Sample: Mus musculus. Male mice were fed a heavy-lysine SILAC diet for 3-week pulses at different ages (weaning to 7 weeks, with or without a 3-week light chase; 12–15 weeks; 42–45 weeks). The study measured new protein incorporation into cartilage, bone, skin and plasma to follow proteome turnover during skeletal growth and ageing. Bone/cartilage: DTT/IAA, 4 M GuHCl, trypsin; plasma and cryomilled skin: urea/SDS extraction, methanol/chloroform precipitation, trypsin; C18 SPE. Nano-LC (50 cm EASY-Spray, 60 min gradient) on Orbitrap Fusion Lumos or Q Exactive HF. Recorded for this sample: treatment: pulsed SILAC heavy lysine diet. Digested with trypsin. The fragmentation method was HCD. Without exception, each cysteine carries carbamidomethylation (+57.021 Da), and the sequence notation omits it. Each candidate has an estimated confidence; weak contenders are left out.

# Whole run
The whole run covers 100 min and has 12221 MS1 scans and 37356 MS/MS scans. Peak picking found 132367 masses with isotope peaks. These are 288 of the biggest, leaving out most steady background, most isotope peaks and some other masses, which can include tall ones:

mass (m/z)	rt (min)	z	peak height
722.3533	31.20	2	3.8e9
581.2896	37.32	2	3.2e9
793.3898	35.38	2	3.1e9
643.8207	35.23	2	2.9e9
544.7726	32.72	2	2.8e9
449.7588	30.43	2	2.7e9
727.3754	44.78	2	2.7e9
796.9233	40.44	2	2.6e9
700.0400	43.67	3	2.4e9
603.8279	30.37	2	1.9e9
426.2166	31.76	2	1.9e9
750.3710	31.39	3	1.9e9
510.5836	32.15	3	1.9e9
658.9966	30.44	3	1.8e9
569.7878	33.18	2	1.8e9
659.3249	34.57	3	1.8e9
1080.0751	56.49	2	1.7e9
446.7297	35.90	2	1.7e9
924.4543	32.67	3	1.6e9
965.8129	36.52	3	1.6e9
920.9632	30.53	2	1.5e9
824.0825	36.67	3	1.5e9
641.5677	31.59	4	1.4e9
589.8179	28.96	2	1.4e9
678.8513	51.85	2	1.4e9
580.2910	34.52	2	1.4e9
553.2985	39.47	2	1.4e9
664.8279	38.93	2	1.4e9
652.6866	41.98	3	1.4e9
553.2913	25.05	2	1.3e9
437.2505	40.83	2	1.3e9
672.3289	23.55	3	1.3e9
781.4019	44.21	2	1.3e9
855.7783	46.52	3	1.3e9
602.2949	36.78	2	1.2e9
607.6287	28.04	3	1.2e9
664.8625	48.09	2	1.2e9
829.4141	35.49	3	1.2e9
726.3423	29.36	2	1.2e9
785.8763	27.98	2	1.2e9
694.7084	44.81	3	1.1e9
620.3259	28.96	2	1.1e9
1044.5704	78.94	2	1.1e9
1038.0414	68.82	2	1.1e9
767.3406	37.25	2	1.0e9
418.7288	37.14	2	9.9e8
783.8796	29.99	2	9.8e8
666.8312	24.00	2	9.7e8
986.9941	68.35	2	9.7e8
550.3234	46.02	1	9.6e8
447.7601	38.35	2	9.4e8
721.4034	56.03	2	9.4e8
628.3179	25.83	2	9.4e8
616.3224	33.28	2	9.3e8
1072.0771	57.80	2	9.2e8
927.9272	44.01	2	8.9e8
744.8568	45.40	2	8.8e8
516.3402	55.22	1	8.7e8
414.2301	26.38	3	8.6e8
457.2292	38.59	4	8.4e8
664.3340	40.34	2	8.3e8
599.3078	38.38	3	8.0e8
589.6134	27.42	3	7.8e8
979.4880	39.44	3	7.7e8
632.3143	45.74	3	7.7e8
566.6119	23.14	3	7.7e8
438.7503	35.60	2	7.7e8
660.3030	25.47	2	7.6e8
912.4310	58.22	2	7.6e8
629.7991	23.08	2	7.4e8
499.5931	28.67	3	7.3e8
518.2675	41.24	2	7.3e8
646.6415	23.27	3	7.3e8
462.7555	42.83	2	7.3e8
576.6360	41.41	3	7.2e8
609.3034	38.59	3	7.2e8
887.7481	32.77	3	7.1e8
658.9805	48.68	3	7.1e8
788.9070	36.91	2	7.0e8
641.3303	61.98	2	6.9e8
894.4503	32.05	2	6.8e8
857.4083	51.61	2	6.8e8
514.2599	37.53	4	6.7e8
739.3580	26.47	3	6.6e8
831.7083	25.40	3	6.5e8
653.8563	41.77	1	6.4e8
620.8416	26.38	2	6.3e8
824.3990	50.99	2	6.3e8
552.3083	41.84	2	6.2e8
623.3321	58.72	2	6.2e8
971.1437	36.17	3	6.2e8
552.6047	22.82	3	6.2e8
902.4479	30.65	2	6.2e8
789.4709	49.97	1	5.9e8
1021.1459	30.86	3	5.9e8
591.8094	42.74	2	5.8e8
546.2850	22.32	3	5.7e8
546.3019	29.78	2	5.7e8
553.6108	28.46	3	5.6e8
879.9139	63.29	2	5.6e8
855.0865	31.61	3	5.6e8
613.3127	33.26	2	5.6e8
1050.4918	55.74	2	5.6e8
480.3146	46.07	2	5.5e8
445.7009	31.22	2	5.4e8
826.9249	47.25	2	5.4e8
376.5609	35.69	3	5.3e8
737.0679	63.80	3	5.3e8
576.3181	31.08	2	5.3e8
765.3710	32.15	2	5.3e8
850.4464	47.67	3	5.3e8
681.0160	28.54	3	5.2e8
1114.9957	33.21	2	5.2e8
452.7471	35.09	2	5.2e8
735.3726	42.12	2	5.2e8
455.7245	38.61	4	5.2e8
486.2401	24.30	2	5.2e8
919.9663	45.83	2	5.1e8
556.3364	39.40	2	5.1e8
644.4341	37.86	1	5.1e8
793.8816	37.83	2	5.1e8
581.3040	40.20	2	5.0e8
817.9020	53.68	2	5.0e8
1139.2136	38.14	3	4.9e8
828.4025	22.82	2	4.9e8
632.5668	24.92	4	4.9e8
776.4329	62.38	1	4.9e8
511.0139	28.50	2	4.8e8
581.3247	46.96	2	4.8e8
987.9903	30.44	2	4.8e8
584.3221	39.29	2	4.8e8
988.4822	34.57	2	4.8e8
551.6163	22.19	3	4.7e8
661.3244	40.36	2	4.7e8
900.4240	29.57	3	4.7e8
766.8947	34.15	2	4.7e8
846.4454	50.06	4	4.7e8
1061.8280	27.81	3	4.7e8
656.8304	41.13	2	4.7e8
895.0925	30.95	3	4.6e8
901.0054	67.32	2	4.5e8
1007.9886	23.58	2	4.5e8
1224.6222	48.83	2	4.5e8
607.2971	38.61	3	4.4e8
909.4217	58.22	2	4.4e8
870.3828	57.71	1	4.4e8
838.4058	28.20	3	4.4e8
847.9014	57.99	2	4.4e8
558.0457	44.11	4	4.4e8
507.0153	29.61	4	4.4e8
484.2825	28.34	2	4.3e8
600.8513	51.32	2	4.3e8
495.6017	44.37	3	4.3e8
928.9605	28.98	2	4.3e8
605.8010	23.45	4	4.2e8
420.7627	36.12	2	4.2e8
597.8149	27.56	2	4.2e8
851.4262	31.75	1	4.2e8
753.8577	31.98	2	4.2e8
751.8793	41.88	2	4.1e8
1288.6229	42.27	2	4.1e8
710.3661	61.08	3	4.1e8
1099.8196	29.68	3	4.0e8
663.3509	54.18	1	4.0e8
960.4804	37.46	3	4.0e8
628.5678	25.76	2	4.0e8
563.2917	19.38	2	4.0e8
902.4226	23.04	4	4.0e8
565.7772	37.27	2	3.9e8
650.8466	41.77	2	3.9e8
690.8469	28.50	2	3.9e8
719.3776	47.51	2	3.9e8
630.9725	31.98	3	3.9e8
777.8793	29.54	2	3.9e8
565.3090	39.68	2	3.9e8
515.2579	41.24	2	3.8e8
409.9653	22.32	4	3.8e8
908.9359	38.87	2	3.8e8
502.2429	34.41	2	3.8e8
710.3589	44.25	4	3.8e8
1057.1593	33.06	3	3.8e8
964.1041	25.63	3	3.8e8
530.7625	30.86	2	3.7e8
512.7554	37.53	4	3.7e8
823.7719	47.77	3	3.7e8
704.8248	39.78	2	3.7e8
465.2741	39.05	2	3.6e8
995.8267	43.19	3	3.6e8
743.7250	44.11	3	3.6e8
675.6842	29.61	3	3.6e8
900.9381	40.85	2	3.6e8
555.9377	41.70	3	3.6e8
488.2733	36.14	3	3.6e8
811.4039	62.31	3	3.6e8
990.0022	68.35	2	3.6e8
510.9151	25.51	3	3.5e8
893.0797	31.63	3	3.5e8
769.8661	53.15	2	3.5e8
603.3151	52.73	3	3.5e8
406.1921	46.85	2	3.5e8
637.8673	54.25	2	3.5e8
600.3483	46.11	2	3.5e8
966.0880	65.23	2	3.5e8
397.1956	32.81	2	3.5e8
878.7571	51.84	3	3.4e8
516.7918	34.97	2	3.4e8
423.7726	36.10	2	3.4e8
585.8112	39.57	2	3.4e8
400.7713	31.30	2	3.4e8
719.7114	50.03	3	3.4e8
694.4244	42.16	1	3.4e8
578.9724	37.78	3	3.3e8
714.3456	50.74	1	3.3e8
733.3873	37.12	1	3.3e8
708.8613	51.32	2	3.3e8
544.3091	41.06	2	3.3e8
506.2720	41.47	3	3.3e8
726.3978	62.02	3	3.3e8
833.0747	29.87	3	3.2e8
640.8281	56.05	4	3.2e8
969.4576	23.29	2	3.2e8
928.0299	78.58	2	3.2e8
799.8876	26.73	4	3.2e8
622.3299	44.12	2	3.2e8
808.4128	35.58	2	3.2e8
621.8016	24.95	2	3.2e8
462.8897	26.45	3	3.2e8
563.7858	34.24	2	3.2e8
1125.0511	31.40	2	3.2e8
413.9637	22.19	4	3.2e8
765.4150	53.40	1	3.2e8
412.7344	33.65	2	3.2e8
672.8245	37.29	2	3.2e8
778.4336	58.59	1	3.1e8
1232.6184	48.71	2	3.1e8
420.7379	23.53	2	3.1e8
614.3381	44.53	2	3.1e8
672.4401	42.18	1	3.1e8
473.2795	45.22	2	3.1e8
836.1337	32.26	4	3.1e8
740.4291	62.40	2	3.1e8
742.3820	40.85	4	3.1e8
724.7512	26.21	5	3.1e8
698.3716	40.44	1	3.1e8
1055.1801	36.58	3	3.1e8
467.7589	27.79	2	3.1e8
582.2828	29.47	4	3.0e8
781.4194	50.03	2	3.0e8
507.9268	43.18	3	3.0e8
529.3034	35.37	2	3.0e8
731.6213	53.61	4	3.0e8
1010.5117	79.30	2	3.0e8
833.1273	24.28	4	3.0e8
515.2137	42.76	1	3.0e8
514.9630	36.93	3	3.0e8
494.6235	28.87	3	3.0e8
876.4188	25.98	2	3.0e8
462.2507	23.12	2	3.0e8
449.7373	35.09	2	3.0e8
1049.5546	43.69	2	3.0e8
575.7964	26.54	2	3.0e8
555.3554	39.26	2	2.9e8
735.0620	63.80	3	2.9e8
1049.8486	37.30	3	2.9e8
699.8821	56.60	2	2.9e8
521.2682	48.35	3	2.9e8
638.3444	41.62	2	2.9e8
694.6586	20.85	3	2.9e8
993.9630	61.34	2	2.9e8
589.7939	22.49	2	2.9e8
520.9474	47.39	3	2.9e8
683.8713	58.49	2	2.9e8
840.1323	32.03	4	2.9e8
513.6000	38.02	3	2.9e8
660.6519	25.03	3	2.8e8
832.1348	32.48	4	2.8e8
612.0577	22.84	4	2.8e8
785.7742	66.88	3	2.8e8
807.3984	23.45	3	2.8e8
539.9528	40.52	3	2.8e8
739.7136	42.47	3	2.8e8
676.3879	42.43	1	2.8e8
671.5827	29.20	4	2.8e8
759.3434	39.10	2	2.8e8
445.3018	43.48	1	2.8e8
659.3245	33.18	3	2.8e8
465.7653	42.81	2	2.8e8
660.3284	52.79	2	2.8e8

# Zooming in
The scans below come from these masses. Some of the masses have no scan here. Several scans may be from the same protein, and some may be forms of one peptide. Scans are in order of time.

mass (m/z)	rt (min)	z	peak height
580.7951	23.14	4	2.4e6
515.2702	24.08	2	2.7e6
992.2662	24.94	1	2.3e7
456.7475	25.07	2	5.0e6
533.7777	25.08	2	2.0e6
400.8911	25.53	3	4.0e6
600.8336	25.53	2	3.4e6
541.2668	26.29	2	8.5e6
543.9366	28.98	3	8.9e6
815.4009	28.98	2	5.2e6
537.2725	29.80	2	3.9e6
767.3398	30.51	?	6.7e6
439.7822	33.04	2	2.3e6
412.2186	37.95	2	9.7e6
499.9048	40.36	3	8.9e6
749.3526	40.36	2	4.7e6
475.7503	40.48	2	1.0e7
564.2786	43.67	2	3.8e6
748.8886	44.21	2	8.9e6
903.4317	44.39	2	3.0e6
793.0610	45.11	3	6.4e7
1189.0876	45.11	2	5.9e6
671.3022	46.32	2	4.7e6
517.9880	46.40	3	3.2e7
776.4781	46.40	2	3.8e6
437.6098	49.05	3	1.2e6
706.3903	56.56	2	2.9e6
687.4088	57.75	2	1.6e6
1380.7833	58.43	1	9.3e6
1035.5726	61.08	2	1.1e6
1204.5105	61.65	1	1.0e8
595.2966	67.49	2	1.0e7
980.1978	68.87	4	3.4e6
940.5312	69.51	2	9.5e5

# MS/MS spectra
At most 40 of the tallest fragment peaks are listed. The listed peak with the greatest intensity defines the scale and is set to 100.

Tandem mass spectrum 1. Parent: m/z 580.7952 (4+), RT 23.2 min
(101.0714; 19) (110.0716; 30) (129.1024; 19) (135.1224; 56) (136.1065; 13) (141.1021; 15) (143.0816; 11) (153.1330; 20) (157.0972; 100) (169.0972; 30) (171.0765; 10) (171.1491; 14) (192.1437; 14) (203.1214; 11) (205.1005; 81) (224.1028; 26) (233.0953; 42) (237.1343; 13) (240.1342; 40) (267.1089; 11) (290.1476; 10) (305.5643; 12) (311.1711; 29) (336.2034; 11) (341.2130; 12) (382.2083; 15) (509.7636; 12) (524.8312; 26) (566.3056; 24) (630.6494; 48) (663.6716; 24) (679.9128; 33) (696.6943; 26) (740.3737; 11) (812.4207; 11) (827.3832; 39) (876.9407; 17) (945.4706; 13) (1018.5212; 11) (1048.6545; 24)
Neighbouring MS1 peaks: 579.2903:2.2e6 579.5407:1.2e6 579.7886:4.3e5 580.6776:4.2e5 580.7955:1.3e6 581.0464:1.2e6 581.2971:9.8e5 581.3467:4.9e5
Suggested sequence: TMVVHEK[Label:13C(6)]QDDLGK[Label:13C(6)]GGNEESTK[Label:13C(6)] (confident)
Source protein: Superoxide dismutase [Cu-Zn] (Sod1, P08228)
Peak assignments: imm Q (101.0714); imm H (110.0716); y1-H2O (135.1224); y1-NH3 (136.1065); y1 (153.1330); GK[Label:13C(6)] internal (192.1437); a2 (205.1005); b2 (233.0953); VH internal (237.1343); HE internal (267.1089); VVH internal (336.2034); y3 (341.2130); y10²⁺ (509.7636); y11²⁺ (566.3056); y17³⁺ (630.6494); y18³⁺ (663.6716); y19³⁺ (696.6943); y20³⁺ (740.3737); y15²⁺ (812.4207); y8 (827.3832); y16²⁺ (876.9407); y17²⁺ (945.4706); y10 (1018.5212)

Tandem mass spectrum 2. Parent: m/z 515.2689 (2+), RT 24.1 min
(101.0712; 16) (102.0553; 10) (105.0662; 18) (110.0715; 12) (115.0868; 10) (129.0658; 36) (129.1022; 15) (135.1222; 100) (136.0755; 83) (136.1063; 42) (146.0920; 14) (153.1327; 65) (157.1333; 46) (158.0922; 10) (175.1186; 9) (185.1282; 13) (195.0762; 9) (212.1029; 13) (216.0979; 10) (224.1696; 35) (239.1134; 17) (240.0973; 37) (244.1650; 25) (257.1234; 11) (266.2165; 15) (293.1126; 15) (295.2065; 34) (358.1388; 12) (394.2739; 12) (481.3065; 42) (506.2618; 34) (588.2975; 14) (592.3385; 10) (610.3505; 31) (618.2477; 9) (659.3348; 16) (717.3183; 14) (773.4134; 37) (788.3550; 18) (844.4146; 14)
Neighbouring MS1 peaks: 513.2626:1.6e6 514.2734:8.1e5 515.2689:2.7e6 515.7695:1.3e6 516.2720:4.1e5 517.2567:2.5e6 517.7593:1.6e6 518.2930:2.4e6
Suggested sequence: QQYESVAAK[Label:13C(6)] (confident)
Source protein: Vimentin (Vim, P20152)
Peak assignments: a1 (101.0712); imm E (102.0553); y1-H2O (135.1222); imm Y (136.0755); y1-NH3 (136.1063); y1 (153.1327); y2 (224.1696); b2-H2O (239.1134); b2-NH3 (240.0973); b2 (257.1234); YE internal (293.1126); y3 (295.2065); y4 (394.2739); y5 (481.3065); parent-H2O²⁺ (506.2618); y6-H2O (592.3385); y6 (610.3505); b5-H2O (618.2477); b6-H2O (717.3183); y7 (773.4134); b7-H2O (788.3550)

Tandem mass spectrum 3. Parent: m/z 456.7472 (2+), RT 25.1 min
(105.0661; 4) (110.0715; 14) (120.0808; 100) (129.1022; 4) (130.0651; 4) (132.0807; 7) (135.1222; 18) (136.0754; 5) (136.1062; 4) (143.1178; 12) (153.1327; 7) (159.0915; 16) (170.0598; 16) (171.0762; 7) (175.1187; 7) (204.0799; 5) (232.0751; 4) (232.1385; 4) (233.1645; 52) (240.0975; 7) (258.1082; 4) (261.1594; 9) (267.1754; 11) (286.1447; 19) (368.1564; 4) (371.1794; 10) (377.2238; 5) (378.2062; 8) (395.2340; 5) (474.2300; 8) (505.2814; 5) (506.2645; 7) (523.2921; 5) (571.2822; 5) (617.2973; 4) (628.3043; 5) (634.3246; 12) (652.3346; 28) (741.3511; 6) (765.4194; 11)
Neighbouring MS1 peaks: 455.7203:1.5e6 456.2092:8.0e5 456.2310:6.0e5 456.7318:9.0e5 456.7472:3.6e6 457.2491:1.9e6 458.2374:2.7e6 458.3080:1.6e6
Suggested sequence: FLEQQNK[Label:13C(6)] (confident)
Source protein: Vimentin (Vim, P20152) (or a close relative)
Peak assignments: imm F (120.0808); y1-H2O (135.1222); y1-NH3 (136.1062); y1 (153.1327); a2 (233.1645); EQ-H2O internal (240.0975); EQ internal (258.1082); b2 (261.1594); y2 (267.1754); y3-H2O (377.2238); y3-NH3 (378.2062); y3 (395.2340); y4-H2O (505.2814); y4-NH3 (506.2645); y4 (523.2921); b5-H2O (628.3043); y5-H2O (634.3246); y5 (652.3346); y6 (765.4194)

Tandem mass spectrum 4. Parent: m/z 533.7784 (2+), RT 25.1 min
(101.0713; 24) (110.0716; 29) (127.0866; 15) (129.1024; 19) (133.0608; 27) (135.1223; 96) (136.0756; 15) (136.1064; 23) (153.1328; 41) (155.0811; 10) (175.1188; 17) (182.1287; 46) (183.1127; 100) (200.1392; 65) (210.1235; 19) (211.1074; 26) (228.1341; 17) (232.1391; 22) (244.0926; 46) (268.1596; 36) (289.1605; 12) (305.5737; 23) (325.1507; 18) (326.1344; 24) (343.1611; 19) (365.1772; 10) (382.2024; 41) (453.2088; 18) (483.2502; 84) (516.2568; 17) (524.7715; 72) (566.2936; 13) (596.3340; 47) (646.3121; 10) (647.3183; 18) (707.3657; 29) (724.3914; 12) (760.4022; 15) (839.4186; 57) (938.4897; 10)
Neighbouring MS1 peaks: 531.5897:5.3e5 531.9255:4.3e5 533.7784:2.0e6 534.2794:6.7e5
Suggested sequence: QVDQLTNDK[Label:13C(6)] (confident)
Source protein: Vimentin (Vim, P20152)
Peak assignments: a1 (101.0713); y1-H2O (135.1223); y1-NH3 (136.1064); y1 (153.1328); a2 (200.1392); b2-H2O (210.1235); b2-NH3 (211.1074); b2 (228.1341); DQ internal (244.0926); y2 (268.1596); b3-H2O (325.1507); b3-NH3 (326.1344); b3 (343.1611); y3-NH3 (365.1772); y3 (382.2024); b4-H2O (453.2088); y4 (483.2502); parent-H2O²⁺ (524.7715); b5-H2O (566.2936); y5 (596.3340); y6-NH3 (707.3657); y6 (724.3914); y7 (839.4186); y8 (938.4897)

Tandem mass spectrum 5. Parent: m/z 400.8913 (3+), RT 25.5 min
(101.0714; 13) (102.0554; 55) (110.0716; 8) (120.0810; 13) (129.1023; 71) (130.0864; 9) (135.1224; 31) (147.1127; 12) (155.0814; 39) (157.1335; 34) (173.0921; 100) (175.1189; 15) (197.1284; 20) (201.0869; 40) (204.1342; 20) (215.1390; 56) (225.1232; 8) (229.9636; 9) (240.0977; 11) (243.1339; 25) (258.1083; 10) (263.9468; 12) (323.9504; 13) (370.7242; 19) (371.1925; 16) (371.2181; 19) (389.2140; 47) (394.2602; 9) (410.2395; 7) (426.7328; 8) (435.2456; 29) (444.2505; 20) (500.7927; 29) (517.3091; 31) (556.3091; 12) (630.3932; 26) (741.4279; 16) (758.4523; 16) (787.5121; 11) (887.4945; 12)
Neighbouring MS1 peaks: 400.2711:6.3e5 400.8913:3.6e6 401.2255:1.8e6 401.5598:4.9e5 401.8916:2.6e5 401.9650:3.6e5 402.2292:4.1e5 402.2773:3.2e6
Suggested sequence: AELEQLKGQGK (confident)
Source protein: Vimentin (Vim, P20152)
Peak assignments: imm Q (101.0714); imm E (102.0554); y1-H2O (129.1023); y1-NH3 (130.0864); y1 (147.1127); a2 (173.0921); b2 (201.0869); y2 (204.1342); EL-CO internal (215.1390); EL-H2O internal (225.1232); EQ-H2O internal (240.0977); EL internal (243.1339); EQ internal (258.1083); LEQ internal (371.1925); y7-NH3²⁺ (371.2181); y4 (389.2140); y8²⁺ (444.2505); y9²⁺ (500.7927); y5 (517.3091); y10-H2O²⁺ (556.3091); y6 (630.3932); y7-NH3 (741.4279); y7 (758.4523); y8 (887.4945)

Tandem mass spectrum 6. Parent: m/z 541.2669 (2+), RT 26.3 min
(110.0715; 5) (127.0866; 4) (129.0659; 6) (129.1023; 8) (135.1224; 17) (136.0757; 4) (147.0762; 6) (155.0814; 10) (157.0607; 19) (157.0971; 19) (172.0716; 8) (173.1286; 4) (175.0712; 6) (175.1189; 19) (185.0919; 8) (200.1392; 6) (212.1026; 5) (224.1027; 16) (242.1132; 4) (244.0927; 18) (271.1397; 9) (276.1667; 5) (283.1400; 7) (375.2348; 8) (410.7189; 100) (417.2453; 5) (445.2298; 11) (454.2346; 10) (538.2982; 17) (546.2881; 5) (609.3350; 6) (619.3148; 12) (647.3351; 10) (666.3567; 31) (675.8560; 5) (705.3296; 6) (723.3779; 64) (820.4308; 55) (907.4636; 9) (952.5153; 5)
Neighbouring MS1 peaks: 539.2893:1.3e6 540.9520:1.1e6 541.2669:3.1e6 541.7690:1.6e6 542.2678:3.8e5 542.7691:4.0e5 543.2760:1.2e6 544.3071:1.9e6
Suggested sequence: SSSPGGAYVTR (confident)
Source protein: Vimentin (Vim, P20152)
Peak assignments: PG-CO internal (127.0866); GA internal (129.0659); imm Y (136.0757); a2 (147.0762); PG internal (155.0814); b2-H2O (157.0607); SP-CO internal (157.0971); b2 (175.0712); y1 (175.1189); SP internal (185.0919); PGG internal (212.1026); SPG-H2O internal (224.1027); SPG internal (242.1132); b3-H2O (244.0927); y2 (276.1667); PGGA internal (283.1400); y3 (375.2348); y8²⁺ (410.7189); y9-H2O²⁺ (445.2298); y9²⁺ (454.2346); y4 (538.2982); y5 (609.3350); y6 (666.3567); y7 (723.3779); y8 (820.4308); y9 (907.4636)

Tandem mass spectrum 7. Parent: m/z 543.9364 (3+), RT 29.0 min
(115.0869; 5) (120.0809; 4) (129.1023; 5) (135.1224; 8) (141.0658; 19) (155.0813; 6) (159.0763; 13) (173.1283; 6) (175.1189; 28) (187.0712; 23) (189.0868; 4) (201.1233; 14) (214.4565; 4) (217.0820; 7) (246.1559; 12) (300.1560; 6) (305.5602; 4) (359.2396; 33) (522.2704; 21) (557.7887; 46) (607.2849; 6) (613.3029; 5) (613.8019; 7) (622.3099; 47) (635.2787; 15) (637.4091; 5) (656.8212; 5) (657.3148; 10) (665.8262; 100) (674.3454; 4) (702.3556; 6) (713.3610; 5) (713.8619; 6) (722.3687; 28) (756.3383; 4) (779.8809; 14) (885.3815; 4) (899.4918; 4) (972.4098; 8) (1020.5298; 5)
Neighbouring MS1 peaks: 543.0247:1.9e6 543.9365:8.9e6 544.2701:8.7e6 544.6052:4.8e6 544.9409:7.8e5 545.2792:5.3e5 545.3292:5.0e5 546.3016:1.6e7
Suggested sequence: ADLSEAANRNNDALR (confident)
Source protein: Vimentin (Vim, P20152)
Peak assignments: a2 (159.0763); LS-CO internal (173.1283); y1 (175.1189); b2 (187.0712); SE-CO internal (189.0868); LS internal (201.1233); SE internal (217.0820); b3 (300.1560); y3 (359.2396); y9²⁺ (522.2704); y10²⁺ (557.7887); y11-H2O²⁺ (613.3029); y11-NH3²⁺ (613.8019); y11²⁺ (622.3099); y12-H2O²⁺ (656.8212); y12-NH3²⁺ (657.3148); y12²⁺ (665.8262); y6 (702.3556); y13-H2O²⁺ (713.3610); y13-NH3²⁺ (713.8619); y13²⁺ (722.3687); y14²⁺ (779.8809)

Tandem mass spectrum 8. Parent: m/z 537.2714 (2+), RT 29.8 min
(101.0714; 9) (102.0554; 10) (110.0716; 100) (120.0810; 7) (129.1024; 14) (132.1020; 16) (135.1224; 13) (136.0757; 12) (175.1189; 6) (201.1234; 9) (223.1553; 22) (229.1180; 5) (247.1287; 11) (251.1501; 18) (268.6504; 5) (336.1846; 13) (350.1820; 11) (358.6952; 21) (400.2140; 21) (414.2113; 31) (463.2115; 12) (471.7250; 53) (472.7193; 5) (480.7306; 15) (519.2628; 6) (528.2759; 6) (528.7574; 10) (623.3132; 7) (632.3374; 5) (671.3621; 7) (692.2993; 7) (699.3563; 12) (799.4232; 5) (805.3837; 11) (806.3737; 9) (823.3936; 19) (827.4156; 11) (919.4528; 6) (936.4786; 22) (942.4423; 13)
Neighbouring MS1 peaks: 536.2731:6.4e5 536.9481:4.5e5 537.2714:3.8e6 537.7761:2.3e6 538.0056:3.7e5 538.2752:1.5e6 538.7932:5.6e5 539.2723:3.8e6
Suggested sequence: HLREYQDL (confident)
Source protein: Vimentin (Vim, P20152) (or a close relative)
Peak assignments: imm Q (101.0714); imm E (102.0554); imm H (110.0716); y1 (132.1020); imm Y (136.0757); a2 (223.1553); y2-H2O (229.1180); y2 (247.1287); b2 (251.1501); b4²⁺ (268.6504); b5²⁺ (350.1820); b6²⁺ (414.2113); b7-NH3²⁺ (463.2115); b7²⁺ (471.7250); b4-NH3 (519.2628); parent-NH3²⁺ (528.7574); a5 (671.3621); b5 (699.3563); a6 (799.4232); y6-H2O (805.3837); y6-NH3 (806.3737); y6 (823.3936); b6 (827.4156); y7-NH3 (919.4528); y7 (936.4786); b7 (942.4423)

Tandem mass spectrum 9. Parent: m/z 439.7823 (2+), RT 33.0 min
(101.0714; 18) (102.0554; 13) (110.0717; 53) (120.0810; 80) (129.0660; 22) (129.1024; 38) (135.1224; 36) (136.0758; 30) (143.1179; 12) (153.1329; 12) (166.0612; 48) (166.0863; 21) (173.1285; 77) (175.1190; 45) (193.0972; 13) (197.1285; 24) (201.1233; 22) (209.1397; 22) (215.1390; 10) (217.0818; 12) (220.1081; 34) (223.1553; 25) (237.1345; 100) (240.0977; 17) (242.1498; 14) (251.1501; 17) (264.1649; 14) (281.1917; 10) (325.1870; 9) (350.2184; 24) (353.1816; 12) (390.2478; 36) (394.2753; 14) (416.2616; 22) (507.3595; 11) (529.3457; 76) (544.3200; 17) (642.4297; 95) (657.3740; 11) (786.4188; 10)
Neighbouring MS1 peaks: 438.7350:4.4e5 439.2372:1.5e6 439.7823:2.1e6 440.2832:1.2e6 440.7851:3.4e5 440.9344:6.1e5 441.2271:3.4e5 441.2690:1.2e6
Suggested sequence: VHIIGALR (confident)
Source protein: Transmembrane protein 43 (Tmem43, Q9DBS1)
Peak assignments: GA-CO internal (101.0714); imm H (110.0717); GA internal (129.0660); y1 (175.1190); a2 (209.1397); HI-CO internal (223.1553); b2 (237.1345); IGA internal (242.1498); HI internal (251.1501); b3 (350.2184); y7²⁺ (390.2478); y4 (416.2616); y5 (529.3457); y6 (642.4297)

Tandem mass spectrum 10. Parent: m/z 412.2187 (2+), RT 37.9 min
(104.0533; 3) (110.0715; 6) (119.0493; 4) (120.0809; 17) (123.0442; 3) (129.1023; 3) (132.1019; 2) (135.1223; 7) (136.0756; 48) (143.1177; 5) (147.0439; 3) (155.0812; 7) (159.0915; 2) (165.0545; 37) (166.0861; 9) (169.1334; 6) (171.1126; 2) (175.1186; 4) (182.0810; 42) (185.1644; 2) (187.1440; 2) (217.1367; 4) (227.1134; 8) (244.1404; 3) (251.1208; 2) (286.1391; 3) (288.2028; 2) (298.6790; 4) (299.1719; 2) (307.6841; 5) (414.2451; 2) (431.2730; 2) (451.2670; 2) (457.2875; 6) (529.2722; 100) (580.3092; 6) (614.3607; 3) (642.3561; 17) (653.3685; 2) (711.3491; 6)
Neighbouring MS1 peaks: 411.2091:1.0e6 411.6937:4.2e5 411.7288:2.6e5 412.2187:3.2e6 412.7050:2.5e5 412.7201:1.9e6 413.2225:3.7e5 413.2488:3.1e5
Suggested sequence: SRLGDLY (probable)
Source protein: Vimentin (Vim, P20152)
Peak assignments: imm Y (136.0756); LG-CO internal (143.1177); LG internal (171.1126); y1 (182.0810); b2-NH3 (227.1134); b2 (244.1404); LGD internal (286.1391); b4 (414.2451); b5 (529.2722); a6 (614.3607); b6 (642.3561)

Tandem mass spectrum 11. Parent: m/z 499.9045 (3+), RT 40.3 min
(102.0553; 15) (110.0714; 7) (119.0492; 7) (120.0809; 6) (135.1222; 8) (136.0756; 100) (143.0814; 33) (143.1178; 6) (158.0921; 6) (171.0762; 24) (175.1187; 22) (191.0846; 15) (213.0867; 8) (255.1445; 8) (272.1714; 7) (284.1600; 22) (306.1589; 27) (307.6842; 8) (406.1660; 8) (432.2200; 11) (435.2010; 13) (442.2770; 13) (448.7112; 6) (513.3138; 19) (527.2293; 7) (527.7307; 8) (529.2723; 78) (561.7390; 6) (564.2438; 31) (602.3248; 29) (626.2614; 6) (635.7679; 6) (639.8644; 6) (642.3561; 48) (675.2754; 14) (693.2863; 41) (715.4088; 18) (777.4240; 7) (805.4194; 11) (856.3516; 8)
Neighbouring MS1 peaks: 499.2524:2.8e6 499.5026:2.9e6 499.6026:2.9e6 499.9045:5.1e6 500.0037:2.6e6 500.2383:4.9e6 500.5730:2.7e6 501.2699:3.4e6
Against scan 10, the neutral mass is about 674.27 Da heavier. The peaks in common include that scan's b5 and b6. Moved by the same mass: scan 10's y1 to 856.3516 (y6 here).
Suggested sequence: SRLGDLYEEEMR (confident)
Source protein: Vimentin (Vim, P20152)
Peak assignments: imm E (102.0553); imm Y (136.0756); y1-NH3 (158.0921); y1 (175.1187); y2 (306.1589); y3 (435.2010); b5 (529.2723); y4 (564.2438); b6 (642.3561); y5-H2O (675.2754); y5 (693.2863); a7 (777.4240); b7 (805.4194); y6 (856.3516)

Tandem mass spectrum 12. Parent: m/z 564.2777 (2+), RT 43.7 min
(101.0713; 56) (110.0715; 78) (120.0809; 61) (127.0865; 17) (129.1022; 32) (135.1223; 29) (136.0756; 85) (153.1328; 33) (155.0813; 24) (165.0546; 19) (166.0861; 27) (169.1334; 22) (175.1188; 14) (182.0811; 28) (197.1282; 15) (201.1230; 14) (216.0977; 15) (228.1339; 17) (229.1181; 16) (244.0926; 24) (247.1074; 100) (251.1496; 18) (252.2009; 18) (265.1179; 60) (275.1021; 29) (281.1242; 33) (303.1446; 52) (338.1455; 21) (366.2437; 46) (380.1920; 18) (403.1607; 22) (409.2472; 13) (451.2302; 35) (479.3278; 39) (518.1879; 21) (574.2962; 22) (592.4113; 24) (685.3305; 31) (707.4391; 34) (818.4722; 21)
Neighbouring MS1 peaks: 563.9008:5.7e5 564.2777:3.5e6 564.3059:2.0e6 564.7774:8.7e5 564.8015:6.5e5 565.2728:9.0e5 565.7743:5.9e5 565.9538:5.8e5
Suggested sequence: GDGPVQGTIHF (likely)
Source protein: Superoxide dismutase [Cu-Zn] (Sod1, P08228), if the peptide is right
Peak assignments: imm Q (101.0713); imm H (110.0715); imm F (120.0809); y1 (166.0861); y2 (303.1446); y5 (574.2962); y6-NH3 (685.3305)

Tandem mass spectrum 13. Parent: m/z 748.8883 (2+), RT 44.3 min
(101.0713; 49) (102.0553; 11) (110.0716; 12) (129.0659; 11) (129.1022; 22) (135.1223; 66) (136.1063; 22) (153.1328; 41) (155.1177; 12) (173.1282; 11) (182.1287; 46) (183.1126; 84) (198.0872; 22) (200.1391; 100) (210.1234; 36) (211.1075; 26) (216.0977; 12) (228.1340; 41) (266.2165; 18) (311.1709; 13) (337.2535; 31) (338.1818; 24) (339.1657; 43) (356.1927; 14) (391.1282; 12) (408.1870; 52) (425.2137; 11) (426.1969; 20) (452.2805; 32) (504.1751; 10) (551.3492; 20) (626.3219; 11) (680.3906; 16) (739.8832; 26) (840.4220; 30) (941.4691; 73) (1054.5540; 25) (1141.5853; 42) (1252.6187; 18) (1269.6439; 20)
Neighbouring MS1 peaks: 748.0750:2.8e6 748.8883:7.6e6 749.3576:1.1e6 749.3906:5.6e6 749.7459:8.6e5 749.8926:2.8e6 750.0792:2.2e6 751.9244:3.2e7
Suggested sequence: QVQSLTCEVDALK[Label:13C(6)] (confident)
Source protein: Vimentin (Vim, P20152)
Peak assignments: a1 (101.0713); imm E (102.0553); y1-H2O (135.1223); y1-NH3 (136.1063); y1 (153.1328); QS-H2O internal (198.0872); a2 (200.1391); b2-H2O (210.1234); b2-NH3 (211.1075); QS internal (216.0977); b2 (228.1340); y2 (266.2165); y3 (337.2535); b3-H2O (338.1818); b3-NH3 (339.1657); b3 (356.1927); TCE internal (391.1282); b4-H2O (425.2137); b4-NH3 (426.1969); y4 (452.2805); CEVD internal (504.1751); y5 (551.3492); y11-H2O²⁺ (626.3219); y6 (680.3906); parent-H2O²⁺ (739.8832); y7 (840.4220); y8 (941.4691); y9 (1054.5540); y10 (1141.5853); y11-NH3 (1252.6187); y11 (1269.6439)

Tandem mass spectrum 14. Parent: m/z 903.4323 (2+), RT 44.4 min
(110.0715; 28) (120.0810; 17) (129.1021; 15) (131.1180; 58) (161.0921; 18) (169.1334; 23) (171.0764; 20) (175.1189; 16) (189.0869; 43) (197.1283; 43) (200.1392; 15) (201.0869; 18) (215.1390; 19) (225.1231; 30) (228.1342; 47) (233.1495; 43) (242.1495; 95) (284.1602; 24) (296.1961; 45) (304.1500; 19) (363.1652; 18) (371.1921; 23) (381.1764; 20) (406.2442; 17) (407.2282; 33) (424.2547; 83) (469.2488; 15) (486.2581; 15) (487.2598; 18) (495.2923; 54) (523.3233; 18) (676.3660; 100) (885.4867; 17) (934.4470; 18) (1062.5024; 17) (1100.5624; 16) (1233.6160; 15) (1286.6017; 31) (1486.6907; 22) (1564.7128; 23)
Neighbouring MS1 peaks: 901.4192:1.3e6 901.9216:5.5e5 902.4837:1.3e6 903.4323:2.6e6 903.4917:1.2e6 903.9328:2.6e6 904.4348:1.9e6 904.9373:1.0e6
Suggested sequence: LQEEMLQREEAESTL (confident)
Source protein: Vimentin (Vim, P20152)
Peak assignments: y2-H2O (215.1390); b2-NH3 (225.1231); y2 (233.1495); b2 (242.1495); b3 (371.1921); y8 (934.4470); y9 (1062.5024); b10 (1286.6017); b12 (1486.6907); y13 (1564.7128)

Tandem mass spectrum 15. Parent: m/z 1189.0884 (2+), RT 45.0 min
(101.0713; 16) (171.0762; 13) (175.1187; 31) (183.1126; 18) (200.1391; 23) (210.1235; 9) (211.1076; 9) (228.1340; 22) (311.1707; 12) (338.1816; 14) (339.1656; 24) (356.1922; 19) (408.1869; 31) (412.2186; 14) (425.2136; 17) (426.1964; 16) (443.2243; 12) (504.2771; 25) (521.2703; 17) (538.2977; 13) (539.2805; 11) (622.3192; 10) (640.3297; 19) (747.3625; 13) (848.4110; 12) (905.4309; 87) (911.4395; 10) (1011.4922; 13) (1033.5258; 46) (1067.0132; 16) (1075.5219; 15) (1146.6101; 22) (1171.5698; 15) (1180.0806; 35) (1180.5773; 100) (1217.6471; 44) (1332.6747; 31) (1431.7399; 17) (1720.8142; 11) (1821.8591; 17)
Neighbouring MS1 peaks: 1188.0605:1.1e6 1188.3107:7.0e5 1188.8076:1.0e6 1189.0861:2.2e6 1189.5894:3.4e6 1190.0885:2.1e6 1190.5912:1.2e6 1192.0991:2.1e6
Relative to scan 13, this peptide measures about 880.40 Da heavier. Recurring here: that scan's b2 and b3. Moved by the same mass: that scan's y1 to 1033.5258 (y9 here), y2 to 1146.6101 (y10 here), y3 to 1217.6471 (y11 here), y4 to 1332.6747 (y12 here), y5 to 1431.7399 (y13 here).
Suggested sequence: QVQSLTCEVDALKGTNESLER (confident)
Source protein: Vimentin (Vim, P20152)
Peak assignments: a1 (101.0713); y1 (175.1187); a2 (200.1391); b2-H2O (210.1235); b2-NH3 (211.1076); b2 (228.1340); b3-H2O (338.1816); b3-NH3 (339.1656); b3 (356.1922); b4-H2O (425.2136); b4-NH3 (426.1964); b4 (443.2243); y4 (504.2771); b5-H2O (538.2977); b5-NH3 (539.2805); b6-NH3 (640.3297); y6 (747.3625); y7 (848.4110); y8 (905.4309); y16²⁺ (911.4395); y18²⁺ (1011.4922); y9 (1033.5258); y19-NH3²⁺ (1067.0132); y19²⁺ (1075.5219); y10 (1146.6101); parent-H2O²⁺ (1180.0806); parent-NH3²⁺ (1180.5773); y11 (1217.6471); y12 (1332.6747); y13 (1431.7399); y15 (1720.8142); y16 (1821.8591)

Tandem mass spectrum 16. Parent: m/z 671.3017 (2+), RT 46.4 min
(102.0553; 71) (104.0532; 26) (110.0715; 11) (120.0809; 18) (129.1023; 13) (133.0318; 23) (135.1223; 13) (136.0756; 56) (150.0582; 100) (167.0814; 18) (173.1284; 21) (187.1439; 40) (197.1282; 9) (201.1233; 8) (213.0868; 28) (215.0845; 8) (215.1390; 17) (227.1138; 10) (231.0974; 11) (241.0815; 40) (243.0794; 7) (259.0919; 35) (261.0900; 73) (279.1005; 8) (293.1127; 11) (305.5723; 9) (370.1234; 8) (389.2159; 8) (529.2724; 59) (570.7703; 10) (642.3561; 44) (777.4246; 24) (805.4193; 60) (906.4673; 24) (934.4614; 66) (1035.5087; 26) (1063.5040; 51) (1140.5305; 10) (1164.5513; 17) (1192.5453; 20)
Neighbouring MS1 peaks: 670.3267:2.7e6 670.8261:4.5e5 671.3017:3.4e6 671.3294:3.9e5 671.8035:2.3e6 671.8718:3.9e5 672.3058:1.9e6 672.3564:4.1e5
Compared with scan 11, the neutral mass is about 156.10 Da lighter. The peaks in common include scan 11's b5, b6 and b7. Moved by the same mass: that scan's y2 to 150.0582 (y1 here), y3 to 279.1005 (y2 here).
Suggested sequence: SRLGDLYEEEM (confident)
Source protein: Vimentin (Vim, P20152)
Peak assignments: imm E (102.0553); imm M (104.0532); imm Y (136.0756); y1 (150.0582); b2-NH3 (227.1138); EE-CO internal (231.0974); EE-H2O internal (241.0815); EE internal (259.0919); y2-H2O (261.0900); y2 (279.1005); YE internal (293.1127); b5 (529.2724); b6 (642.3561); a7 (777.4246); b7 (805.4193); a8 (906.4673); b8 (934.4614); a9 (1035.5087); b9 (1063.5040); a10 (1164.5513); b10 (1192.5453)

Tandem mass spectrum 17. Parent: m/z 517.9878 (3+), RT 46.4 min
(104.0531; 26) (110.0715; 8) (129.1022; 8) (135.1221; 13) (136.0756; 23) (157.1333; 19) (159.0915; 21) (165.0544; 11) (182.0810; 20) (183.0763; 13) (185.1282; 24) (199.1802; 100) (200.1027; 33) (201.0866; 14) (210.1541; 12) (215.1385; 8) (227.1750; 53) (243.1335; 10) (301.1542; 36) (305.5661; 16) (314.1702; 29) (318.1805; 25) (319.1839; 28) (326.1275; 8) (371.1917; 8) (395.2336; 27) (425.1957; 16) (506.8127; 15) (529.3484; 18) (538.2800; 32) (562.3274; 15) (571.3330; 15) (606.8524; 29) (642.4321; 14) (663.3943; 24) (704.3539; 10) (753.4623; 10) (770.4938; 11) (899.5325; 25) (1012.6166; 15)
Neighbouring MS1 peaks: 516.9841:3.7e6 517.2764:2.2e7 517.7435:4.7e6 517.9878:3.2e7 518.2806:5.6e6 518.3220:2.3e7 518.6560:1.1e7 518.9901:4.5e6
Suggested sequence: ILLAELEQLK[Label:13C(6)]GQGK[Label:13C(6)] (confident)
Source protein: Vimentin (Vim, P20152)
Peak assignments: y1-H2O (135.1221); LA-CO internal (157.1333); AE-H2O internal (183.0763); LA internal (185.1282); a2 (199.1802); AE internal (201.0866); y2 (210.1541); EL-CO internal (215.1385); b2 (227.1750); EL internal (243.1335); LAE internal (314.1702); LEQ internal (371.1917); y4 (395.2336); y9²⁺ (506.8127); y5 (529.3484); y10-H2O²⁺ (562.3274); y10²⁺ (571.3330); y11²⁺ (606.8524); y6 (642.4321); y12²⁺ (663.3943); y7-NH3 (753.4623); y7 (770.4938); y8 (899.5325); y9 (1012.6166)

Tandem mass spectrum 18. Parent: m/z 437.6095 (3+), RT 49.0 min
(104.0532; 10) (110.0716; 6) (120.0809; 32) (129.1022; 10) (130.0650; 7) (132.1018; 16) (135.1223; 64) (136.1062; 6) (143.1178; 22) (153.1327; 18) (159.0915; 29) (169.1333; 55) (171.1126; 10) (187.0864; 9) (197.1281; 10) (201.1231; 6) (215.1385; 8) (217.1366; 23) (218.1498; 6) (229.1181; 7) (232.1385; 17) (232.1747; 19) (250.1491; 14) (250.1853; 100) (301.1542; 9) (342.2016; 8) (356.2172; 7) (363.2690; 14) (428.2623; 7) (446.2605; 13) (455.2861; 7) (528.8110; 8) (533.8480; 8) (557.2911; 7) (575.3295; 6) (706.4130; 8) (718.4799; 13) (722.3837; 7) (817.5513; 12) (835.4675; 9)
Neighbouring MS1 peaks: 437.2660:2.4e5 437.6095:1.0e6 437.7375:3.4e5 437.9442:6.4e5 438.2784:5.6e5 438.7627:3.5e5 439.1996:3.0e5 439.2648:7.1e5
Suggested sequence: LMDK[Label:13C(6)]VELLLPK[Label:13C(6)] (confident)
Source protein: Mitochondrial pyruvate carrier 2 (Mpc2, Q9D023)
Peak assignments: imm M (104.0532); y1-H2O (135.1223); y1-NH3 (136.1062); y1 (153.1327); a2 (217.1366); y2-H2O (232.1747); y2 (250.1853); VEL internal (342.2016); ELL internal (356.2172); y3 (363.2690); VELL internal (455.2861); y9²⁺ (533.8480); b5-H2O (575.3295); y6 (718.4799); b6 (722.3837); y7 (817.5513); b7 (835.4675)

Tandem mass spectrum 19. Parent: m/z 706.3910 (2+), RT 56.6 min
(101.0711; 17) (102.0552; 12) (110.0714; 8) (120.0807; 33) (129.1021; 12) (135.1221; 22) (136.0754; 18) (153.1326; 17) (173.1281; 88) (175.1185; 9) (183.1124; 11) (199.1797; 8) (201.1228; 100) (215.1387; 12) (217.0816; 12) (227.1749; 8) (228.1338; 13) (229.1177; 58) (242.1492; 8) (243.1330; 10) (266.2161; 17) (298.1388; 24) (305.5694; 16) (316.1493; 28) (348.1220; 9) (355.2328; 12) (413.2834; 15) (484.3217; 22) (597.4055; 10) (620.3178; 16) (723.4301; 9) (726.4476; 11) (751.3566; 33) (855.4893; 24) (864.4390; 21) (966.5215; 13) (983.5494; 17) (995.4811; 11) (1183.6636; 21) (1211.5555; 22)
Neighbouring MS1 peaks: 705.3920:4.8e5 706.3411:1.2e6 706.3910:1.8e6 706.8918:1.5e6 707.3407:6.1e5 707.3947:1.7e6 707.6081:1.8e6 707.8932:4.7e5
Suggested sequence: VESLQEEIAFLK[Label:13C(6)] (confident)
Source protein: Vimentin (Vim, P20152)
Peak assignments: imm Q (101.0711); imm E (102.0552); imm F (120.0807); y1-H2O (135.1221); y1 (153.1326); a2 (201.1228); EI-CO internal (215.1387); ES internal (217.0816); b2 (229.1177); LQ internal (242.1492); EI internal (243.1330); y2 (266.2161); b3-H2O (298.1388); b3 (316.1493); y3 (413.2834); y4 (484.3217); y5 (597.4055); y6 (726.4476); y7 (855.4893); y8-NH3 (966.5215); y8 (983.5494); y10 (1183.6636)

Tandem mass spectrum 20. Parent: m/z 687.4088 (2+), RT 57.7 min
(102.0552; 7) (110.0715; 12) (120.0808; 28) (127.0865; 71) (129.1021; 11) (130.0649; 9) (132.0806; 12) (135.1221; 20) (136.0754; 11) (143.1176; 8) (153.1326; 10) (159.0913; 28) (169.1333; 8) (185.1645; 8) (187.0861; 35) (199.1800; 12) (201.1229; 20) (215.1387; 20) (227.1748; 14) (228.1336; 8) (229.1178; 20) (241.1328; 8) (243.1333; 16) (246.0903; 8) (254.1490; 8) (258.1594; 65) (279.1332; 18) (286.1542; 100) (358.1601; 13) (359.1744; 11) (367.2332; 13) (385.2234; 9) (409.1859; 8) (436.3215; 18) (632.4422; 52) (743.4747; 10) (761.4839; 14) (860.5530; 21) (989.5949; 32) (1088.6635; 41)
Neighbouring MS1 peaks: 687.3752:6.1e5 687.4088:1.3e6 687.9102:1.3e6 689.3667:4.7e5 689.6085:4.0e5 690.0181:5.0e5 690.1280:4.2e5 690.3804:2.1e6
Suggested sequence: VWVEVEPVGLLK[Label:13C(6)] (confident)
Source protein: Cell surface glycoprotein MUC18 (Mcam, Q8R2Y2)
Peak assignments: imm E (102.0552); y1-H2O (135.1221); y1 (153.1326); imm W (159.0913); LL-CO internal (199.1800); VE-CO internal (201.1229); LL internal (227.1748); VE internal (229.1178); PVG internal (254.1490); a2 (258.1594); b2 (286.1542); EVE internal (358.1601); PVGL internal (367.2332); b3 (385.2234); y4 (436.3215); y6 (632.4422); y7-H2O (743.4747); y7 (761.4839); y8 (860.5530); y9 (989.5949); y10 (1088.6635)

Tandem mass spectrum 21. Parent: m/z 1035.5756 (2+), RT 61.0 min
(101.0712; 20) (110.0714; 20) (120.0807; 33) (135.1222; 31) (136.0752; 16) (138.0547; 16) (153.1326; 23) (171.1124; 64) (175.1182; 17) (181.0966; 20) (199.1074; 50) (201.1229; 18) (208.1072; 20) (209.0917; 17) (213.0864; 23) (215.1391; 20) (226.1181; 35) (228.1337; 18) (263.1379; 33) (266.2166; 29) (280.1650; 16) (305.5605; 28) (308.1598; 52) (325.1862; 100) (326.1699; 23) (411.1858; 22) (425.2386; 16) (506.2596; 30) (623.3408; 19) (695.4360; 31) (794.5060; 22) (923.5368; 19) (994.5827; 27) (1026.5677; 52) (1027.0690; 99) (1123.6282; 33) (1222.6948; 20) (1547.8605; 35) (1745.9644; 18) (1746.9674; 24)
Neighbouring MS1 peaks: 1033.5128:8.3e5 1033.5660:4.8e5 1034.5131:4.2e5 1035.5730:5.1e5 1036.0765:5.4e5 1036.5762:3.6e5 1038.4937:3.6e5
Suggested sequence: QPVPTPDLVEAEVGSTALLK[Label:13C(6)] (confident)
Source protein: Cell surface glycoprotein MUC18 (Mcam, Q8R2Y2)
Peak assignments: a1 (101.0712); y1-H2O (135.1222); y1 (153.1326); PT-CO internal (171.1124); PT-H2O internal (181.0966); PT internal (199.1074); b2-H2O (208.1072); b2-NH3 (209.0917); PD internal (213.0864); b2 (226.1181); y2 (266.2166); b3-NH3 (308.1598); b3 (325.1862); PDL internal (326.1699); PTPD internal (411.1858); PDLV internal (425.2386); b5-NH3 (506.2596); PTPDLV internal (623.3408); y7 (695.4360); y8 (794.5060); y10 (994.5827); parent-H2O²⁺ (1026.5677); parent-H2O²⁺ M+1 (1027.0690); y11 (1123.6282); y12 (1222.6948); y15 (1547.8605); y17 (1745.9644); y17 M+1 (1746.9674)

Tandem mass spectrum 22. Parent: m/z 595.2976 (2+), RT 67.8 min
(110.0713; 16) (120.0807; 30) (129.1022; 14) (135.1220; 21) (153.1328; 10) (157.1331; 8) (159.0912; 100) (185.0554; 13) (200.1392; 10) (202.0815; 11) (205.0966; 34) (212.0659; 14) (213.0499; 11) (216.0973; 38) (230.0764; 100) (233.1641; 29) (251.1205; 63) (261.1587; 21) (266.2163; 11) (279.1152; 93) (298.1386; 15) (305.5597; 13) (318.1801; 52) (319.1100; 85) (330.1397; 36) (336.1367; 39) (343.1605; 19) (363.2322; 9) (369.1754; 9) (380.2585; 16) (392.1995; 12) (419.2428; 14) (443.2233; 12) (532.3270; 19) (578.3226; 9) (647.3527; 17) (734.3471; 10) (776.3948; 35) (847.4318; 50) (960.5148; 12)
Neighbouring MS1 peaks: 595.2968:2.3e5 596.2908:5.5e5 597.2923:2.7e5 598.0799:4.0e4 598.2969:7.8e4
Suggested sequence: DNLAEDIMRL (confident)
Source protein: Vimentin (Vim, P20152)
Peak assignments: a2 (202.0815); b2-H2O (212.0659); b2-NH3 (213.0499); b2 (230.0764); b3 (343.1605); y3 (419.2428); y4 (532.3270); y5 (647.3527); y6 (776.3948); y7 (847.4318); y8 (960.5148)

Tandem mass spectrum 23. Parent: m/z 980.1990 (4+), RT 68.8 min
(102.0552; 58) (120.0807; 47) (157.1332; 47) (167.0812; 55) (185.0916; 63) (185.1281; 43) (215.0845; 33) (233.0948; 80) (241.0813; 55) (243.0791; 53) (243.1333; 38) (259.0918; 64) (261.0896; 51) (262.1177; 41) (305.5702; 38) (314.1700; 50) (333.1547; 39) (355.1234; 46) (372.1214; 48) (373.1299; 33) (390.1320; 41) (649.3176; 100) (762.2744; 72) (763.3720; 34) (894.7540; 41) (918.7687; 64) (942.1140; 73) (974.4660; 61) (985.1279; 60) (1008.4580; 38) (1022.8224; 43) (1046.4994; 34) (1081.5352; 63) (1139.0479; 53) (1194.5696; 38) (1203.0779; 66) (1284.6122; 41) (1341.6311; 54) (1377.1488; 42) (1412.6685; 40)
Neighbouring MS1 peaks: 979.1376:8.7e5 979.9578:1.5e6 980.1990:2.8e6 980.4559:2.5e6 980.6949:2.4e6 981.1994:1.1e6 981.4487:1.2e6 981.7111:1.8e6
Suggested sequence: EMEENFALEAANYQDTIGRLQDEIQNMKEEMAR as its M+1 isotope (probable)
Peak assignments: a1 (102.0552); imm F (120.0807); AL-CO internal (157.1332); AL internal (185.1281); a2 (233.0948); EE-H2O internal (241.0813); b2-H2O (243.0791); LE internal (243.1333); EE internal (259.0918); b2 (261.0896); NF internal (262.1177); ALE internal (314.1700); NFA internal (333.1547); b3-H2O (372.1214); b3 (390.1320); b6-H2O (762.2744); y6 (763.3720); y22³⁺ (894.7540); y24³⁺ (942.1140); y16²⁺ (974.4660); y25³⁺ (985.1279); y8 (1008.4580); y26³⁺ (1022.8224); y27³⁺ (1046.4994); y18²⁺ (1081.5352); y19²⁺ (1139.0479); y20-NH3²⁺ (1194.5696); y20²⁺ (1203.0779); y21²⁺ (1284.6122); y22²⁺ (1341.6311); y23²⁺ (1377.1488); y24²⁺ (1412.6685)

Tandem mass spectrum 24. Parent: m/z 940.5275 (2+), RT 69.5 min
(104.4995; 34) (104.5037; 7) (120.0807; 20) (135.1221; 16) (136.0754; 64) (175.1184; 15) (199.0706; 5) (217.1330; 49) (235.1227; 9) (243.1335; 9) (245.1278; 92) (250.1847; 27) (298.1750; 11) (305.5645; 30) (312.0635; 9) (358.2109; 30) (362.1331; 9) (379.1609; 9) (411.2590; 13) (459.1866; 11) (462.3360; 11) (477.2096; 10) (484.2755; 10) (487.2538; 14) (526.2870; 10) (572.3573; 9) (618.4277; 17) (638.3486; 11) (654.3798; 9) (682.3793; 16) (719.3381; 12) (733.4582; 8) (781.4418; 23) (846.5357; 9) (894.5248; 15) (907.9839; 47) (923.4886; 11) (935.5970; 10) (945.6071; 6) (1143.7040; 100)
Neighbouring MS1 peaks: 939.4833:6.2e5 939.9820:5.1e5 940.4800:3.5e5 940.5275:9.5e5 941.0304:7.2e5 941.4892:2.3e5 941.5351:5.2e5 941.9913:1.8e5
Suggested sequence: ESYPFLPTVIDGVVLPK[Label:13C(6)] (probable)
Source protein: Carboxylesterase 1D (Ces1d, Q8VCT4)
Peak assignments: imm F (120.0807); y1-H2O (135.1221); imm Y (136.0754); b2-H2O (199.0706); y2 (250.1847); PTV internal (298.1750); PFL internal (358.2109); b3-H2O (362.1331); LPTV internal (411.2590); b4-H2O (459.1866); y4 (462.3360); PTVID internal (526.2870); y11²⁺ (572.3573); y6 (618.4277); b6-H2O (719.3381); y7 (733.4582); y8 (846.5357); y9 (945.6071); y11 (1143.7040)

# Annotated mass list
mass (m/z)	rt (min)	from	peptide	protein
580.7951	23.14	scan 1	TMVVHEK[Label:13C(6)]QDDLGK[Label:13C(6)]GGNEESTK[Label:13C(6)]	Sod1
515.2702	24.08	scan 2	QQYESVAAK[Label:13C(6)]	Vim
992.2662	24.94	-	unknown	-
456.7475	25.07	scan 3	FLEQQNK[Label:13C(6)]	Vim (or a close relative)
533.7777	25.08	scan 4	QVDQLTNDK[Label:13C(6)]	Vim
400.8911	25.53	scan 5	AELEQLKGQGK	Vim
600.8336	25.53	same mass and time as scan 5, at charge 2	AELEQLKGQGK	Vim
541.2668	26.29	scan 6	SSSPGGAYVTR	Vim
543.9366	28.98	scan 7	ADLSEAANRNNDALR	Vim
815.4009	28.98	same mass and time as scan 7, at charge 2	ADLSEAANRNNDALR	Vim
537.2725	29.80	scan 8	HLREYQDL	Vim (or a close relative)
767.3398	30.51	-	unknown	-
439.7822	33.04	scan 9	VHIIGALR	Tmem43
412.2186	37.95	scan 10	SRLGDLY	Vim
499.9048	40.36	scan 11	SRLGDLYEEEMR	Vim
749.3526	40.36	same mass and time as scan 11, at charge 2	SRLGDLYEEEMR	Vim
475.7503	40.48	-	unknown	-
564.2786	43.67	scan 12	GDGPVQGTIHF (uncertain)	Sod1, if the peptide is right
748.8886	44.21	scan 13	QVQSLTCEVDALK[Label:13C(6)]	Vim
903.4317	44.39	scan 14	LQEEMLQREEAESTL	Vim
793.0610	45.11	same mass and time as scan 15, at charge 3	QVQSLTCEVDALKGTNESLER	Vim
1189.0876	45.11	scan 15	QVQSLTCEVDALKGTNESLER	Vim
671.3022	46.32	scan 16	SRLGDLYEEEM	Vim
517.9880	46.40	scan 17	ILLAELEQLK[Label:13C(6)]GQGK[Label:13C(6)]	Vim
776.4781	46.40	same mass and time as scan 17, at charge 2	ILLAELEQLK[Label:13C(6)]GQGK[Label:13C(6)]	Vim
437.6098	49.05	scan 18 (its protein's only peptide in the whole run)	LMDK[Label:13C(6)]VELLLPK[Label:13C(6)]	Mpc2 (rests on one peptide)
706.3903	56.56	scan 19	VESLQEEIAFLK[Label:13C(6)]	Vim
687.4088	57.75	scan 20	VWVEVEPVGLLK[Label:13C(6)]	Mcam
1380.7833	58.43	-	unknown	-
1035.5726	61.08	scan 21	QPVPTPDLVEAEVGSTALLK[Label:13C(6)]	Mcam
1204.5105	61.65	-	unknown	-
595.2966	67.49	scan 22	DNLAEDIMRL	Vim
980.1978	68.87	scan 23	EMEENFALEAANYQDTIGRLQDEIQNMKEEMAR as its M+1 isotope	-
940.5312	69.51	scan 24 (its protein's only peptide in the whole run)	ESYPFLPTVIDGVVLPK[Label:13C(6)]	Ces1d (rests on one peptide)

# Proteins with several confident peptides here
- Scans 2, 3, 4, 5, 6, 7, 8, 10, 11, 13, 14, 15, 16, 17, 19 and 22: 16 peptides of Vimentin (Vim, P20152). These scans cover residues 54-64, 123-155, 160-168, 176-185, 189-203, 224-235, 274-282, 296-310, 322-342 and 379-386 of its 466 residues. 2 of the peptides could also come from a close relative.
- Scans 20 and 21: 2 peptides of Cell surface glycoprotein MUC18 (Mcam, Q8R2Y2). These scans cover residues 30-49 and 254-265 of its 648 residues.